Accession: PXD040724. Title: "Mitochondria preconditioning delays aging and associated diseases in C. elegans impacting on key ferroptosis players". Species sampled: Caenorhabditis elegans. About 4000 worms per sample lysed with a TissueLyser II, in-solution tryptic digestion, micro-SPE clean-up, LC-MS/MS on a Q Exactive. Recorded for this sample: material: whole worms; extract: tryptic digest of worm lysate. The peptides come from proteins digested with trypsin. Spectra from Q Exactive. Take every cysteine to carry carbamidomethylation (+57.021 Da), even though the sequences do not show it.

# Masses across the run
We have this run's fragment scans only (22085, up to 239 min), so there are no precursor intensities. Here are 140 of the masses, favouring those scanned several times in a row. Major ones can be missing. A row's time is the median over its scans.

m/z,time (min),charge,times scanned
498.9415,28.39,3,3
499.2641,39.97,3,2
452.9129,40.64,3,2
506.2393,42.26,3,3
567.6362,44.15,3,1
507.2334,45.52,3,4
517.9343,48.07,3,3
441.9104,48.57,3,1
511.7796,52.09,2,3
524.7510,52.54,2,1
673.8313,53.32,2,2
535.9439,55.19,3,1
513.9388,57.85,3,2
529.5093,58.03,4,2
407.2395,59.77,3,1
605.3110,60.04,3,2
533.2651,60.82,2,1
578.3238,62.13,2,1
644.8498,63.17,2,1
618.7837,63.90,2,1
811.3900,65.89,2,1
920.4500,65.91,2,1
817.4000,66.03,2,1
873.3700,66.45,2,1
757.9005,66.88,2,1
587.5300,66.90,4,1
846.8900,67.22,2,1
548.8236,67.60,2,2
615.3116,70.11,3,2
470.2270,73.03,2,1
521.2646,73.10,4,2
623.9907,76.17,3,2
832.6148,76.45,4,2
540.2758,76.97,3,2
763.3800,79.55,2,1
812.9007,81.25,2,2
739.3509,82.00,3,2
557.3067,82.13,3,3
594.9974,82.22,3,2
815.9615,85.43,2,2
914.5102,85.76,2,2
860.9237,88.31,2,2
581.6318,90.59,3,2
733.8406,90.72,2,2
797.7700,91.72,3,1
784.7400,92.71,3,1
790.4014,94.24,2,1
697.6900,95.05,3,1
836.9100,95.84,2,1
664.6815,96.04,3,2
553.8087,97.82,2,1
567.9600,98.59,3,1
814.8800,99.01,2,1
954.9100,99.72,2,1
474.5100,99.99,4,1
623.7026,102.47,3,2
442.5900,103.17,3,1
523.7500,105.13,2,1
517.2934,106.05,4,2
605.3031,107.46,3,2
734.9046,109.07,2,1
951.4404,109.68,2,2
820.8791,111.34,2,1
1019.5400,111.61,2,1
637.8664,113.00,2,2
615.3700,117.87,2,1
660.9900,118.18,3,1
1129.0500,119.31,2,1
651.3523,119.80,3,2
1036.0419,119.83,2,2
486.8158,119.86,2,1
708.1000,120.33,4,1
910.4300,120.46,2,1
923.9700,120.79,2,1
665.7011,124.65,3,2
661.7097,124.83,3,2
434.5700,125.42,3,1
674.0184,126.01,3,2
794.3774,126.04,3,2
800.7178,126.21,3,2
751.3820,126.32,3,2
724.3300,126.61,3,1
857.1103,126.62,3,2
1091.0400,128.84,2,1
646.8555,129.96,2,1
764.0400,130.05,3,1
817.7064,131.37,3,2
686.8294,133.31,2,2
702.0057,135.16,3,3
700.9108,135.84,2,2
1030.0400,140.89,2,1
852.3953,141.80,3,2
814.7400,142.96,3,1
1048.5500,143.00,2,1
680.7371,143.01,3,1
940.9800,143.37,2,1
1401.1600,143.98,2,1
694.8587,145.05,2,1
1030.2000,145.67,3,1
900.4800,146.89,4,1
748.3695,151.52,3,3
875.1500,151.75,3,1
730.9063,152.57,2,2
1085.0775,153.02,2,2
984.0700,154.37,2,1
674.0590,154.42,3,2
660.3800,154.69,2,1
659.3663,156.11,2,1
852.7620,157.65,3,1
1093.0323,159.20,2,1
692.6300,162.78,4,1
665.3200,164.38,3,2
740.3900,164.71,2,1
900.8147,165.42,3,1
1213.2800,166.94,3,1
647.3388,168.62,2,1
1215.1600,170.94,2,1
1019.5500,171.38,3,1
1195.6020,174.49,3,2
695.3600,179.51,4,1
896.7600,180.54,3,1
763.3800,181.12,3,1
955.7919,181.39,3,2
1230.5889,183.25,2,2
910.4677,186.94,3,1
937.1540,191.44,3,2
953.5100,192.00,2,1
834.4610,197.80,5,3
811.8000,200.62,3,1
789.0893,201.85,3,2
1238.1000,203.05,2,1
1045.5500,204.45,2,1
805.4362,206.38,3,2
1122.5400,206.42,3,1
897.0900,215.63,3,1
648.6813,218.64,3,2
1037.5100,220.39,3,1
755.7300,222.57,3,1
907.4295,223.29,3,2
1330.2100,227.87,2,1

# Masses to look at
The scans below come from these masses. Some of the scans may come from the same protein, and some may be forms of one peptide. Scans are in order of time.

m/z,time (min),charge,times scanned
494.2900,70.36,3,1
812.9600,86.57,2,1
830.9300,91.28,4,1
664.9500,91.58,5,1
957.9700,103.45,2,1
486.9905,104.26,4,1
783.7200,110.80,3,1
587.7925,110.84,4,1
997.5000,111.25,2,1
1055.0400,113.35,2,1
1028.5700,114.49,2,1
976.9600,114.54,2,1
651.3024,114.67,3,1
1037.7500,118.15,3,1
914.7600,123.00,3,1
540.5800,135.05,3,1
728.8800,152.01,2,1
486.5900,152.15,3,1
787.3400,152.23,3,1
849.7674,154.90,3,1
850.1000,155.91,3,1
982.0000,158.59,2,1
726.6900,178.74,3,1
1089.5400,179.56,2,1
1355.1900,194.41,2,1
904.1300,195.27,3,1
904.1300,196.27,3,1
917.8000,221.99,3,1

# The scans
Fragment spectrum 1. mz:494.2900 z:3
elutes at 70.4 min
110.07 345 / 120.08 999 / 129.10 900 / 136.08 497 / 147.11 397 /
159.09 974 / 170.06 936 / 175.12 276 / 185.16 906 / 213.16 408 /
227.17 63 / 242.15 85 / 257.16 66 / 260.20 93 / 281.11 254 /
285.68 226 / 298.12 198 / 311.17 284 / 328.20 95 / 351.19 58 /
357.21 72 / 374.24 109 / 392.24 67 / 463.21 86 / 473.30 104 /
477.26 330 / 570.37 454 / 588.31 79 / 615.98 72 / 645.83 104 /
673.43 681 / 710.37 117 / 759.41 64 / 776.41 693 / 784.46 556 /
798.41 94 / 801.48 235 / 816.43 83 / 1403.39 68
Explained peaks: y1 147.11 | y2 260.20 | y3 374.24 | y4 473.30 | y5 570.37 | y5 2+ 285.68 | b8 798.41 | y1-H2O 129.10 | y3-NH3 357.21
Rank 1: AAQKNGIDLPVNIK (confidence 0.90)

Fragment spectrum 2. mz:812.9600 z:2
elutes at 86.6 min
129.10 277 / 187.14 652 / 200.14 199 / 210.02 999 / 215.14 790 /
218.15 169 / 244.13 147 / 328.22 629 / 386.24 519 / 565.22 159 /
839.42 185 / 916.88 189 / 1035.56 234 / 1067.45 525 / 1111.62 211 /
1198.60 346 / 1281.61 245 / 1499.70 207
Explained peaks: y2 218.15 | y4 386.24 | y10 1035.56 | y11 1198.60 | b2 215.14 | b3 328.22 | b10 1111.62 | y1-H2O 129.10 | y2-H2O 200.14 | a2 187.14
Rank 1: TLLVYGHLDVQPAAK (confidence 0.99)

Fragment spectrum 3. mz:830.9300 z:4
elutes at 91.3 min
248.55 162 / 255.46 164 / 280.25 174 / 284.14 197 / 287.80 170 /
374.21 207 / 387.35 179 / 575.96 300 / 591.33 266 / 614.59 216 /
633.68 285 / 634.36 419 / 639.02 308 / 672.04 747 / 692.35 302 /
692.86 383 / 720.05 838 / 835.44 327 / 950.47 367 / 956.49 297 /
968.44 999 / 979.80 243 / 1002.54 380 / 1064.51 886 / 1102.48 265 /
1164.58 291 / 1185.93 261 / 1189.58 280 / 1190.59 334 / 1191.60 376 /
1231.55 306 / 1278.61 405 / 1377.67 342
Explained peaks: y4 374.21 | y6 634.36 | y8 835.44 | y9 950.47 | y10 1064.51 | y12 1278.61 | y13 1377.67
Rank 1: GSPNVFKPRPGHSAKPWVVDVNDSNFLAGAR via the M+1 peak (confidence 0.40); alternatively GSPN(deam)VFKPRPGHSAKPWVVDVNDSNFLAGAR (confidence 0.20); alternatively something unlisted (confidence 0.40)

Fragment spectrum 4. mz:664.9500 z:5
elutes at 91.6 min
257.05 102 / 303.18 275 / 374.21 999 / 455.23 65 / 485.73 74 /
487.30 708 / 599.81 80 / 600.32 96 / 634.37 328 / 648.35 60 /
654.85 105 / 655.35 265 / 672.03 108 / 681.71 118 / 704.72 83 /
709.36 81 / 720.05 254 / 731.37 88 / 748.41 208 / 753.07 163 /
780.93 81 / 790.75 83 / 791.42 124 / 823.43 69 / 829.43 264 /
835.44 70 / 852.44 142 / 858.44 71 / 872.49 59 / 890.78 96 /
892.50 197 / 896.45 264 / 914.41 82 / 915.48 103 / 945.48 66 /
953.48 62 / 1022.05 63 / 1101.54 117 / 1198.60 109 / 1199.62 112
Explained peaks: y3 303.18 | y4 374.21 | y5 487.30 | y6 634.37 | y7 748.41 | y8 835.44 | b5 455.23 | b15 2+ 780.93 | b18 3+ 648.35 | b22 3+ 790.75
Rank 1: GSPNVFKPRPGHSAKPWVVDVNDSNFLAGAR via the M+1 peak (confidence 0.80); alternatively GSPNVFKPRPGHSAKPWVVDVN(deam)DSNFLAGAR (confidence 0.05); alternatively something unlisted (confidence 0.15)

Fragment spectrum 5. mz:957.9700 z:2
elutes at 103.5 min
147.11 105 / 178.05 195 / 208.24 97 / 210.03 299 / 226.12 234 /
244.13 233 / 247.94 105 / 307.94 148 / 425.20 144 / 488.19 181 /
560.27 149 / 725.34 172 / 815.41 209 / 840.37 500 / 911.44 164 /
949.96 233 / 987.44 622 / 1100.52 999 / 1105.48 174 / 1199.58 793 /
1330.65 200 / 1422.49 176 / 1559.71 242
Explained peaks: y1 147.11 | y3 425.20 | y6 725.34 | y7 840.37 | y8 987.44 | y9 1100.52 | y10 1199.58 | y11 1330.65 | b2 244.13 | b7 815.41 | b2-H2O 226.12
Rank 1: DKLNNMVLFDQATYDK (confidence 0.99)

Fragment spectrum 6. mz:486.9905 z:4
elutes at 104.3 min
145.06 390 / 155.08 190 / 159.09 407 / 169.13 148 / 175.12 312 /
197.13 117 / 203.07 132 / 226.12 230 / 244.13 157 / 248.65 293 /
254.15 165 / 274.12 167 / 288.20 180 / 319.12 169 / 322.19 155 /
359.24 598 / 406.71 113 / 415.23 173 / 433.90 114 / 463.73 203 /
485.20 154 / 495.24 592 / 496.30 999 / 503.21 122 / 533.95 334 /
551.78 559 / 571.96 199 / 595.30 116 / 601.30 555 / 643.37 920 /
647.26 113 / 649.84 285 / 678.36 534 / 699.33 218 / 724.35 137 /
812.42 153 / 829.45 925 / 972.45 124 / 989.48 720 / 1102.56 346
Explained peaks: y1 175.12 | y2 288.20 | y3 359.24 | y4 496.30 | y4 2+ 248.65 | y5 643.37 | y5 2+ 322.19 | y6 829.45 | y6 2+ 415.23 | y7 989.48 | y7 2+ 495.24 | y8 1102.56 | y8 2+ 551.78 | y10 2+ 649.84 | y11 2+ 678.36 | y14 3+ 571.96 | b2 145.06 | b7 647.26 | y6-NH3 812.42 | y6-NH3 2+ 406.71 | y7-NH3 972.45 | internal-GP 155.08 | internal-PV-CO 169.13 | internal-PV 197.13 | internal-SD 203.07 | internal-DK 244.13 | internal-GPV 254.15 | internal-LC 274.12 | imm. W 159.09
Rank 1: GSSDDKGPVLCWFHAIR (confidence 0.99)

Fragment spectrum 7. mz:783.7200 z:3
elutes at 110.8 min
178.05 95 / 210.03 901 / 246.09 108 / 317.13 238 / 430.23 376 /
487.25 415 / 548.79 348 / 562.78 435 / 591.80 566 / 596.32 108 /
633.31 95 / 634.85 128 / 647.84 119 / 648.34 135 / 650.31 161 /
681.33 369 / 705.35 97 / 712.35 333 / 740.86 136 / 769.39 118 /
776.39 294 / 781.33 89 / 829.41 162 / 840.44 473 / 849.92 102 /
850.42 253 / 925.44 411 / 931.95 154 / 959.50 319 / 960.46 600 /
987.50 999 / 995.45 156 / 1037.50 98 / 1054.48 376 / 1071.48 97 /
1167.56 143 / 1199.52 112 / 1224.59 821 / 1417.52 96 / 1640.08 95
Explained peaks: y4 430.23 | y5 487.25 | y6 650.31 | y9 925.44 | y10 1054.48 | y11 1167.56 | y12 1224.59 | y13 2+ 681.33 | b6 769.39 | b7 840.44 | b8 987.50 | b9 2+ 562.78 | b11 2+ 647.84 | b12 2+ 712.35 | b14 2+ 776.39 | b15 2+ 849.92 | a8 959.50 | b11 2+ iso1 648.34 | b15 2+ iso1 850.42
Rank 1: WREPSLAFHGIEGAFYGPGEK via the M+1 peak (confidence 0.99)

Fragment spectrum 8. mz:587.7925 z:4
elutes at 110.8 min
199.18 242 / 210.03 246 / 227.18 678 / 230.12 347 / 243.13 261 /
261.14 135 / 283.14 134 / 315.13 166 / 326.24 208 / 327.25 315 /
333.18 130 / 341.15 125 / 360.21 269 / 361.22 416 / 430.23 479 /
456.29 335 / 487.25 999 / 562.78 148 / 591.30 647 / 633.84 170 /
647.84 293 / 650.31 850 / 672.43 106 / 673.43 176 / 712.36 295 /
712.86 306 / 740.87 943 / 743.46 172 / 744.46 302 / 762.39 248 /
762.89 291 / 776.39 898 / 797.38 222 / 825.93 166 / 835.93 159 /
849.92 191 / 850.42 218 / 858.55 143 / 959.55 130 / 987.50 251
Explained peaks: y3 333.18 | y4 430.23 | y5 487.25 | y6 650.31 | y7 797.38 | b8 987.50 | b9 2+ 562.78 | b10 2+ 591.30 | b11 2+ 647.84 | b12 2+ 712.36 | b13 2+ 740.87 | b14 2+ 776.39 | b15 2+ 849.92 | internal-IE 243.13 | internal-GPGE 341.15 | b12 2+ iso1 712.86 | b15 2+ iso1 850.42
Rank 1: WREPSLAFHGIEGAFYGPGEK (confidence 0.99)

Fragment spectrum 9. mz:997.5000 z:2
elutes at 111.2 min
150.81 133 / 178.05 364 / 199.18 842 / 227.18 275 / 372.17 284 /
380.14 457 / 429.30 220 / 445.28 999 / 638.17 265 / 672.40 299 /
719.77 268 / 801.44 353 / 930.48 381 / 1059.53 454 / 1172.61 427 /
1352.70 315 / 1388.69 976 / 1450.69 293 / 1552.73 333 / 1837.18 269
Explained peaks: y4 445.28 | y6 672.40 | y7 801.44 | y8 930.48 | y9 1059.53 | y10 1172.61 | y12 1388.69 | b2 227.18 | a2 199.18 | internal-SEY 380.14
Rank 1: LISEYSELEEENIGLQK (confidence 0.99)

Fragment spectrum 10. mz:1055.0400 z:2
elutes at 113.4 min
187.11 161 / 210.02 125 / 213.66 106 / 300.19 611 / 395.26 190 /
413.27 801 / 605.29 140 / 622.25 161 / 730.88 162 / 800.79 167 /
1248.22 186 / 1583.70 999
Explained peaks: y15 1583.70 | b2 187.11 | b3 300.19 | b4 413.27 | b4-H2O 395.26
Rank 1: SVLLLPIGAADDMAHSQNEK (confidence 0.90)

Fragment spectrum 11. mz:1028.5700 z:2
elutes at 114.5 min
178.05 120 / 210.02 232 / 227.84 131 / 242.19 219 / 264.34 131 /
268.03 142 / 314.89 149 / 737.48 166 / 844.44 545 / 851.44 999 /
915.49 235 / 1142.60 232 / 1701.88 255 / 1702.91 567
Explained peaks: y8 844.44 | y9 915.49 | y11 1142.60 | y16 1701.88 | y16 2+ 851.44 | b2 242.19
Rank 1: IKIPGLYEQVAPLSAAEEK (confidence 0.90)

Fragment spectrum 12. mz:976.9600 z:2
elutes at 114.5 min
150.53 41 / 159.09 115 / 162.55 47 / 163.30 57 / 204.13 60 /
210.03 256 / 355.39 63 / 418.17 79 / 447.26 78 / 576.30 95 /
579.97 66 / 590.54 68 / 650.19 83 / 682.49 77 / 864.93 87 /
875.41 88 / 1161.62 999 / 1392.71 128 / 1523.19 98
Explained peaks: y2 204.13 | y4 447.26 | y5 576.30 | y10 1161.62 | y15 2+ 875.41 | imm. W 159.09
Rank 1: SDGWDTEPFELVEKDGK via the M+1 peak (confidence 0.90)

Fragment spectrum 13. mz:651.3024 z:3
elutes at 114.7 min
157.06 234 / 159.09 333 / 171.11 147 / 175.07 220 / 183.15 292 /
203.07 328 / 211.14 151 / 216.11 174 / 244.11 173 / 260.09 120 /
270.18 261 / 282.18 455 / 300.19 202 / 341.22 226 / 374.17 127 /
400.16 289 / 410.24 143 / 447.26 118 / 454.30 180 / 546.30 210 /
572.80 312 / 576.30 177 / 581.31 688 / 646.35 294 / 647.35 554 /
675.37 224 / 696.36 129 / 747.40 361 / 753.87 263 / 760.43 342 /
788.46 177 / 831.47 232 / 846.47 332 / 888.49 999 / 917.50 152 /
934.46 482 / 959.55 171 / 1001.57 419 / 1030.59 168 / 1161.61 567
Explained peaks: y4 447.26 | y5 576.30 | y6 675.37 | y7 788.46 | y8 917.50 | y10 1161.61 | y10 2+ 581.31 | y12 2+ 696.36 | y13 2+ 753.87 | b2 203.07 | b3 260.09 | y10-NH3 2+ 572.80 | a2 175.07 | internal-EPF 374.17 | imm. W 159.09
Rank 1: SDGWDTEPFELVEKDGK (confidence 0.99)

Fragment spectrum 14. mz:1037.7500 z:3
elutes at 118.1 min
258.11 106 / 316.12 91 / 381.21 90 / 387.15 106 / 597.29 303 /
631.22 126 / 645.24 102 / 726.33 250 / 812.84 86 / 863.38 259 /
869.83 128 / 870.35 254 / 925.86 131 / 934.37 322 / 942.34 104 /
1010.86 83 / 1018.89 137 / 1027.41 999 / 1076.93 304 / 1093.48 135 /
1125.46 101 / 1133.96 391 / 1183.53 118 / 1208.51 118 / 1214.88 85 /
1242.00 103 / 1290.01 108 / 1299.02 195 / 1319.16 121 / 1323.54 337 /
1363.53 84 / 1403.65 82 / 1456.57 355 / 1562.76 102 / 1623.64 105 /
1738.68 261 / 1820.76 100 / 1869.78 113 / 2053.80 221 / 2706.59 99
Explained peaks: y3 381.21 | y5 597.29 | y6 726.33 | y7 863.38 | y9 1093.48 | y10 1208.51 | y11 1323.54 | y13 1623.64 | y14 1738.68 | y14 2+ 869.83 | y15 2+ 934.37 | y16 2053.80 | y16 2+ 1027.41 | y17 2+ 1076.93 | y18 2+ 1133.96 | b3 258.11 | b4 387.15 | b6 631.22 | y15-NH3 2+ 925.86 | y16-NH3 2+ 1018.89 | y18-NH3 2+ 1125.46 | y21-NH3 2+ 1290.01 | b9-NH3 942.34 | internal-EGE 316.12
Rank 1: AEGEEDDVNVWEDNWDDETHESEFSK (confidence 0.99)

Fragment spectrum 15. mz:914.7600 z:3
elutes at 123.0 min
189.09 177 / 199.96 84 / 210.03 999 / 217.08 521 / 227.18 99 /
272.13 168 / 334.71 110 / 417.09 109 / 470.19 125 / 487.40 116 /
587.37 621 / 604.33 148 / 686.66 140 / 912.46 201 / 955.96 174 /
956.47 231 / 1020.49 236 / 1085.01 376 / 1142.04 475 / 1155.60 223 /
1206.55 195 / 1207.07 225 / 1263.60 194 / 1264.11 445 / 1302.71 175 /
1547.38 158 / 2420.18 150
Explained peaks: y15 2+ 912.46 | y16 2+ 955.96 | y17 2+ 1020.49 | y18 2+ 1085.01 | y19 2+ 1142.04 | y20 2+ 1206.55 | b2 217.08 | a2 189.09
Rank 1: SELENEESLLEESSAKEEEYLQR via the M+1 peak (confidence 0.90)

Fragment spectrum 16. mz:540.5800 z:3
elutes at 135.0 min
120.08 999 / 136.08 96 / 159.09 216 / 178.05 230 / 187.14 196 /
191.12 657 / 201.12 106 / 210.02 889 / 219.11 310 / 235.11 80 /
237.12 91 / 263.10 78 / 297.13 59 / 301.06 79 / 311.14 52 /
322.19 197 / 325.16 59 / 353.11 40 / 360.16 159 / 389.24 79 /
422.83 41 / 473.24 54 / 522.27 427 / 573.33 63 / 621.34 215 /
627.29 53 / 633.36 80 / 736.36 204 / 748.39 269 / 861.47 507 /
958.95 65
Explained peaks: y2 322.19 | y4 522.27 | y5 621.34 | y6 736.36 | a2 237.12 | imm. F 120.08 | imm. Y 136.08
Rank 1: TYDDIEFDVAEFR (confidence 0.90)

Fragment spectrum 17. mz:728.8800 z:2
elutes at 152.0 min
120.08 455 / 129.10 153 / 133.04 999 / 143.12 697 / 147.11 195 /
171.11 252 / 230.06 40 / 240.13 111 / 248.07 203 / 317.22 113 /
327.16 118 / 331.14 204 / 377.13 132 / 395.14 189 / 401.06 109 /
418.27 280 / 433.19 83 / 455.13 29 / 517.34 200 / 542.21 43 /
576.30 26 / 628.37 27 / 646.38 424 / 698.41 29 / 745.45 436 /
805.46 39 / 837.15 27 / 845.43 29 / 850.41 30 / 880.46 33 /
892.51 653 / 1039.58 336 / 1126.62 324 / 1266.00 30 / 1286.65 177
Explained peaks: y1 147.11 | y3 317.22 | y4 418.27 | y5 517.34 | y6 646.38 | y7 745.45 | y8 892.51 | y9 1039.58 | y10 1126.62 | y11 1286.65 | b2 171.11 | b3 331.14 | y1-H2O 129.10 | y6-H2O 628.37 | a2 143.12 | internal-CS-H2O 230.06 | internal-CS 248.07 | internal-CSF-H2O 377.13 | internal-CSF 395.14 | internal-CSFF 542.21 | imm. F 120.08 | imm. C(cam) 133.04
Rank 1: GICSFFVEVTGIK (confidence 0.99)

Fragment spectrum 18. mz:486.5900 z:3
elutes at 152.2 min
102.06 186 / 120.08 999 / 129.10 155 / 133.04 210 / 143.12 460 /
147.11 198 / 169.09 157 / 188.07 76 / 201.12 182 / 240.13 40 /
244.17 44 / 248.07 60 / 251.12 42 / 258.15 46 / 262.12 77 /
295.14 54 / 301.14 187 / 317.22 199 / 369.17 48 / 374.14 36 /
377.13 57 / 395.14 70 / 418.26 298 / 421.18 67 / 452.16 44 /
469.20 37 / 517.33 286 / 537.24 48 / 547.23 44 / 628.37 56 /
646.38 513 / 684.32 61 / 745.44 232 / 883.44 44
Explained peaks: y1 147.11 | y3 317.22 | y4 418.26 | y5 517.33 | y6 646.38 | y7 745.44 | y1-H2O 129.10 | y4-NH3 2+ 201.12 | y6-H2O 628.37 | a2 143.12 | internal-VTG-H2O 240.13 | internal-CS 248.07 | internal-VTG 258.15 | internal-FF 295.14 | internal-CSF-H2O 377.13 | internal-CSF 395.14 | imm. E 102.06 | imm. F 120.08 | imm. C(cam) 133.04
Rank 1: GICSFFVEVTGIK via the M+1 peak (confidence 0.99)

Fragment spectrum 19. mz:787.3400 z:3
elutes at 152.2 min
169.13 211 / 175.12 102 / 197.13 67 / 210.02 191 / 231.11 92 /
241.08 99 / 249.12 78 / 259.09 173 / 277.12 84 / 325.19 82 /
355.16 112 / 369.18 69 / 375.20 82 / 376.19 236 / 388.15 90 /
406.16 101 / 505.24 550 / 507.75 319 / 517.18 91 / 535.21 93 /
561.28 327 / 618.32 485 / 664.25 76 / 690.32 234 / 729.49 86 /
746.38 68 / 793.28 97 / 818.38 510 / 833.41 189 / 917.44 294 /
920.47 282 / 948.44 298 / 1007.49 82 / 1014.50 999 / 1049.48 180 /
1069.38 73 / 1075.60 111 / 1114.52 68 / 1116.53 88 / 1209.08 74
Explained peaks: y1 175.12 | y3 375.20 | y4 561.28 | y5 690.32 | y6 818.38 | y7 917.44 | y8 1014.50 | y8 2+ 507.75 | b2 277.12 | b3 406.16 | b4 535.21 | b5 664.25 | b6 793.28 | b8 1069.38 | b3-H2O 388.15 | a2 249.12 | internal-PV-CO 169.13 | internal-PV 197.13 | internal-EE-H2O 241.08 | internal-EE 259.09 | internal-PVQ 325.19
Rank 1: EFEEEEFEEFPVQEWAER via the M+1 peak (confidence 0.99)

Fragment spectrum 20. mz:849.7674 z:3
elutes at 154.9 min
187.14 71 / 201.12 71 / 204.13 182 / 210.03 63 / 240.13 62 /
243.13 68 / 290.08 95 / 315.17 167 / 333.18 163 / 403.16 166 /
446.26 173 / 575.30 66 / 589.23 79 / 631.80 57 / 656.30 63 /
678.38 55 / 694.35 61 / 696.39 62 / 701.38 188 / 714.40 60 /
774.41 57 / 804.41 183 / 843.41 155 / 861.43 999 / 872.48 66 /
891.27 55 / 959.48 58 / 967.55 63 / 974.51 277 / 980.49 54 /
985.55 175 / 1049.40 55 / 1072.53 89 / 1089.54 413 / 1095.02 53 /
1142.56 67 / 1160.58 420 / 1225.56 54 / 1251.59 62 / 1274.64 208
Explained peaks: y2 204.13 | y3 333.18 | y4 446.26 | y5 575.30 | y7 804.41 | y8 861.43 | y9 974.51 | y10 1089.54 | y11 1160.58 | b6 714.40 | b8 872.48 | b9 985.55 | b11 1274.64 | b12 2+ 694.35 | y3-H2O 315.17 | y8-H2O 843.41 | y11-H2O 1142.56 | b2-H2O 240.13 | b6-H2O 696.39 | b9-H2O 967.55 | internal-LE 243.13 | internal-CE 290.08 | internal-ICE 403.16
Rank 1: EKLETIGTICELADLGTQELEGK (confidence 0.99)

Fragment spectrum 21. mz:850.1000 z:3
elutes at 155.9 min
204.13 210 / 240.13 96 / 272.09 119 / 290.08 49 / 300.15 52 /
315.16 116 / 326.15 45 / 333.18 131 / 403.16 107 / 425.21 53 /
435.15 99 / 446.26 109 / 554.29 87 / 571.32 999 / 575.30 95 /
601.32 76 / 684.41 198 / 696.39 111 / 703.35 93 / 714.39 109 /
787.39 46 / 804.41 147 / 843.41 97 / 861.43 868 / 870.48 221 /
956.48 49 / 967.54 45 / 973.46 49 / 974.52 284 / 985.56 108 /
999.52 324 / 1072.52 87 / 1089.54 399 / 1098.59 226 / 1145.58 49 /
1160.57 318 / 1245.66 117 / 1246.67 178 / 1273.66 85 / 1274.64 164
Explained peaks: y2 204.13 | y3 333.18 | y4 446.26 | y5 575.30 | y6 703.35 | y7 804.41 | y8 861.43 | y9 974.52 | y10 1089.54 | y11 1160.57 | y12 1273.66 | b5 601.32 | b6 714.39 | b9 985.56 | b10 1145.58 | b11 1274.64 | b14 2+ 787.39 | y3-H2O 315.16 | y8-H2O 843.41 | y10-NH3 1072.52 | b2-H2O 240.13 | b6-H2O 696.39 | b9-H2O 967.54 | internal-CE 290.08 | internal-LAD 300.15 | internal-ICE 403.16
Rank 1: EKLETIGTICELADLGTQELEGK via the M+1 peak (confidence 0.99)

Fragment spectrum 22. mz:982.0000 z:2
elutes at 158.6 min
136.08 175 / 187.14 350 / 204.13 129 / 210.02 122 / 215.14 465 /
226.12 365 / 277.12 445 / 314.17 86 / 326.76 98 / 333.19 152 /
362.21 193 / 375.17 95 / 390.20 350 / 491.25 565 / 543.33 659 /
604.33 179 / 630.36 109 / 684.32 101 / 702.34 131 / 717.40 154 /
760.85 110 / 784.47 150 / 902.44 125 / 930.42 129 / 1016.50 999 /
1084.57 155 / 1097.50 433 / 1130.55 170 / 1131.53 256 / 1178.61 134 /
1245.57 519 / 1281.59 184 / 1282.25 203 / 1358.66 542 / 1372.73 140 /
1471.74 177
Explained peaks: y2 333.19 | y4 543.33 | y5 630.36 | y9 1016.50 | y10 1130.55 | y11 1245.57 | y12 1358.66 | y13 1471.74 | b2 215.14 | b3 362.21 | b4 491.25 | b5 604.33 | a2 187.14 | internal-FE 277.12 | internal-LFE 390.20
Rank 1: TLFEIIDNPDSSSPLWK via the M+1 peak (confidence 0.90)

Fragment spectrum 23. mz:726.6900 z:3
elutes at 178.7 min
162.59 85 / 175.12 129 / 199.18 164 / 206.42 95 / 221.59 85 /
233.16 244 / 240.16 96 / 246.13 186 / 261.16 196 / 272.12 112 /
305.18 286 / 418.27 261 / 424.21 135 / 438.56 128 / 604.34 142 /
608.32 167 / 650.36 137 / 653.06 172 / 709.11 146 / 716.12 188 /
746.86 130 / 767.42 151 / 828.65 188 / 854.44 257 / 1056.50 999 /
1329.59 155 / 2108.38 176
Explained peaks: y3 305.18 | y4 418.27 | y5 604.34 | y6 767.42 | y7 854.44 | y9 1056.50 | b2 261.16 | a2 233.16 | internal-GVD 272.12
Rank 1: FLAGVDFVCISDSYWLGTK (confidence 0.90)

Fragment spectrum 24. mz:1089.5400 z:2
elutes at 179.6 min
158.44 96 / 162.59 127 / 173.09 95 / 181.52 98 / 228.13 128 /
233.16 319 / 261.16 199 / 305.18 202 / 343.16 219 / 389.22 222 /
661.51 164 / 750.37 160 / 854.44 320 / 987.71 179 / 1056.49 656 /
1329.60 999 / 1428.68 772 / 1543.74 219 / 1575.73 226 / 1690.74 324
The same neutral mass as scan 23, at another charge. Recurring here: scan 23's b2, y3, y7 and y9.
Explained peaks: y3 305.18 | y7 854.44 | y9 1056.49 | y11 1329.60 | y12 1428.68 | y13 1575.73 | y14 1690.74 | b2 261.16 | b4 389.22 | b7 750.37 | a2 233.16 | internal-AGV 228.13 | internal-AGVD 343.16
Rank 1: FLAGVDFVCISDSYWLGTK (confidence 0.90)

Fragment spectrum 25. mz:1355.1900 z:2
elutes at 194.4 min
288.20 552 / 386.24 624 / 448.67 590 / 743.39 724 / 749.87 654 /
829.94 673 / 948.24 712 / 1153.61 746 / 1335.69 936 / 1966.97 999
Explained peaks: y2 288.20 | y11 1335.69 | y16 1966.97 | b7 743.39
Rank 1: TVDLTNVFQQIDGDYDNLKELLR (confidence 0.60); alternatively something unlisted (confidence 0.40)

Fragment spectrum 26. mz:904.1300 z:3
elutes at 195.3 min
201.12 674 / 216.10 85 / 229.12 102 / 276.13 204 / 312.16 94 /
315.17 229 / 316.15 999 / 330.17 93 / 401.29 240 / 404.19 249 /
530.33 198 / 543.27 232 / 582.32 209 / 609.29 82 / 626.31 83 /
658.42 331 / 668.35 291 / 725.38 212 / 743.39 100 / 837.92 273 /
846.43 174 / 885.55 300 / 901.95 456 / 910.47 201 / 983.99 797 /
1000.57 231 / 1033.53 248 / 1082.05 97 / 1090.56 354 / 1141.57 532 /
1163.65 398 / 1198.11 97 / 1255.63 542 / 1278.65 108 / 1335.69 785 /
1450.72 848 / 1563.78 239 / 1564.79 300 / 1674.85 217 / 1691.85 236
Explained peaks: y3 401.29 | y4 530.33 | y5 658.42 | y7 885.55 | y8 1000.57 | y9 1163.65 | y9 2+ 582.32 | y10 1278.65 | y11 1335.69 | y11 2+ 668.35 | y12 1450.72 | y13 1563.78 | y14 1691.85 | y14 2+ 846.43 | y15 2+ 910.47 | y16 2+ 983.99 | y17 2+ 1033.53 | y18 2+ 1090.56 | b2 201.12 | b3 316.15 | b7 743.39 | y14-NH3 1674.85 | y14-NH3 2+ 837.92 | y15-NH3 2+ 901.95 | y18-NH3 2+ 1082.05 | b6-H2O 626.31 | b7-H2O 725.38 | internal-TN 216.10 | internal-DL 229.12 | internal-FQ 276.13 | internal-DLT-H2O 312.16 | internal-TNV 315.17 | internal-DLT 330.17 | internal-FQQ 404.19 | y13 iso1 1564.79
Rank 1: TVDLTNVFQQIDGDYDNLKELLR via the M+1 peak (confidence 0.98)

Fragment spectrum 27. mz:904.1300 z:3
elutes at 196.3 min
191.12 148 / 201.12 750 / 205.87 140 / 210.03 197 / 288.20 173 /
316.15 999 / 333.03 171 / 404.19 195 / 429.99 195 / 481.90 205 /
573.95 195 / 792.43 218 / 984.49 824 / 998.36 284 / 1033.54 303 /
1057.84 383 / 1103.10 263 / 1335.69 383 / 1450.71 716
Explained peaks: y2 288.20 | y11 1335.69 | y12 1450.71 | y17 2+ 1033.54 | b2 201.12 | b3 316.15 | internal-FQQ 404.19
Rank 1: TVDLTNVFQQIDGDYDNLKELLR via the M+1 peak (confidence 0.60); alternatively TVDLTNVFQ(deam)QIDGDYDNLKELLR (confidence 0.10); alternatively TVDLTNVFQQ(deam)IDGDYDNLKELLR (confidence 0.10); alternatively TVDLTN(deam)VFQQIDGDYDNLKELLR (confidence 0.05)

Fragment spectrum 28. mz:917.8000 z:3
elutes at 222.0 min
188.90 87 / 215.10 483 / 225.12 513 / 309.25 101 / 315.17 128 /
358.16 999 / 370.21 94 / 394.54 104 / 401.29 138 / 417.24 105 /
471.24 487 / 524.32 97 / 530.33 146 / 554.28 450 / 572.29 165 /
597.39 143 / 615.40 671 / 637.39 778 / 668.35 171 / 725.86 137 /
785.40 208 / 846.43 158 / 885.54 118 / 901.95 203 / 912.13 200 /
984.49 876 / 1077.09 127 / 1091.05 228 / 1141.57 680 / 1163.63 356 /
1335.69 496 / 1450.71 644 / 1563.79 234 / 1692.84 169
Explained peaks: y3 401.29 | y4 530.33 | y7 885.54 | y9 1163.63 | y11 1335.69 | y11 2+ 668.35 | y12 1450.71 | y12 2+ 725.86 | y13 1563.79 | y14 2+ 846.43 | b3 358.16 | b4 471.24 | b5 572.29 | b7 785.40 | y15-NH3 2+ 901.95 | b2-H2O 225.12 | b5-H2O 554.28 | p-NH3 3+ 912.13 | internal-VD 215.10 | internal-TNV 315.17 | internal-QQI 370.21
Rank 1: (ac)-TVDLTNVFQQIDGDYDNLKELLR (confidence 0.99)

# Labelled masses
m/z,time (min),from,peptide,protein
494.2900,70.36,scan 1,AAQKNGIDLPVNIK,pes-9
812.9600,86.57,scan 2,TLLVYGHLDVQPAAK,pes-9
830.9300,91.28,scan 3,GSPNVFKPRPGHSAKPWVVDVNDSNFLAGAR via the M+1 peak (only a guess),"pes-9, if the peptide is right"
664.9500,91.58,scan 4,GSPNVFKPRPGHSAKPWVVDVNDSNFLAGAR via the M+1 peak (uncertain),pes-9
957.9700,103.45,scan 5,DKLNNMVLFDQATYDK,rps-25
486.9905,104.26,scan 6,GSSDDKGPVLCWFHAIR,pes-9
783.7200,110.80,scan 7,WREPSLAFHGIEGAFYGPGEK via the M+1 peak,pes-9
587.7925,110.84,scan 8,WREPSLAFHGIEGAFYGPGEK,pes-9
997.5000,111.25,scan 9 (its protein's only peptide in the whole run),LISEYSELEEENIGLQK,bicd-1 (rests on one peptide)
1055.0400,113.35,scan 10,SVLLLPIGAADDMAHSQNEK,pes-9
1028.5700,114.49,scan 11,IKIPGLYEQVAPLSAAEEK,pes-9
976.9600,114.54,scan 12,SDGWDTEPFELVEKDGK via the M+1 peak,pes-9
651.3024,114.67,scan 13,SDGWDTEPFELVEKDGK,pes-9
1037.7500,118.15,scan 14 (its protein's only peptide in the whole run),AEGEEDDVNVWEDNWDDETHESEFSK,dss-1 (rests on one peptide)
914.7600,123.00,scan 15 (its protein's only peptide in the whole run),SELENEESLLEESSAKEEEYLQR via the M+1 peak,bicd-1 (rests on one peptide)
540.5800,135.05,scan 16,TYDDIEFDVAEFR,pes-9
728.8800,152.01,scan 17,GICSFFVEVTGIK,pes-9
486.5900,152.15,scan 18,GICSFFVEVTGIK via the M+1 peak,pes-9
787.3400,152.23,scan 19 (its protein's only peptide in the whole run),EFEEEEFEEFPVQEWAER via the M+1 peak,dss-1 (rests on one peptide)
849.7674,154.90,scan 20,EKLETIGTICELADLGTQELEGK,pes-9
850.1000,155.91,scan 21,EKLETIGTICELADLGTQELEGK via the M+1 peak,pes-9
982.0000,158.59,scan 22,TLFEIIDNPDSSSPLWK via the M+1 peak,-
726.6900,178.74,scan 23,FLAGVDFVCISDSYWLGTK,pes-9
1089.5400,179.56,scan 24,FLAGVDFVCISDSYWLGTK,pes-9
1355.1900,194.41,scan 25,TVDLTNVFQQIDGDYDNLKELLR (uncertain),"pes-9, if the peptide is right"
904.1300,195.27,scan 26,TVDLTNVFQQIDGDYDNLKELLR via the M+1 peak,pes-9
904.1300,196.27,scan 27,TVDLTNVFQQIDGDYDNLKELLR via the M+1 peak (uncertain),pes-9
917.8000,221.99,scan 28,(ac)-TVDLTNVFQQIDGDYDNLKELLR,pes-9

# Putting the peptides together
- Scans 1, 2, 4, 6, 7, 8, 10, 11, 12, 13, 16, 17, 18, 20, 21, 23, 24, 26, 27 and 28: 13 peptides of Peptidase M20 dimerisation domain-containing protein (pes-9, O18000). These scans cover residues 2-24, 51-73, 93-124, 129-159, 184-202, 212-224, 257-288, 309-329, 369-399 and 431-450 of its 473 residues. Scans 3 and 25 may belong here too.
- Scans 9 and 15: 2 peptides of Protein bicaudal D homolog (bicd-1, V6CJ04). These scans cover residues 82-104 and 164-180 of its 737 residues.
- Scans 14 and 19: 2 peptides of Probable 26S proteasome complex subunit dss-1 (dss-1, Q95Y72). These scans cover residues 25-68 of its 82 residues.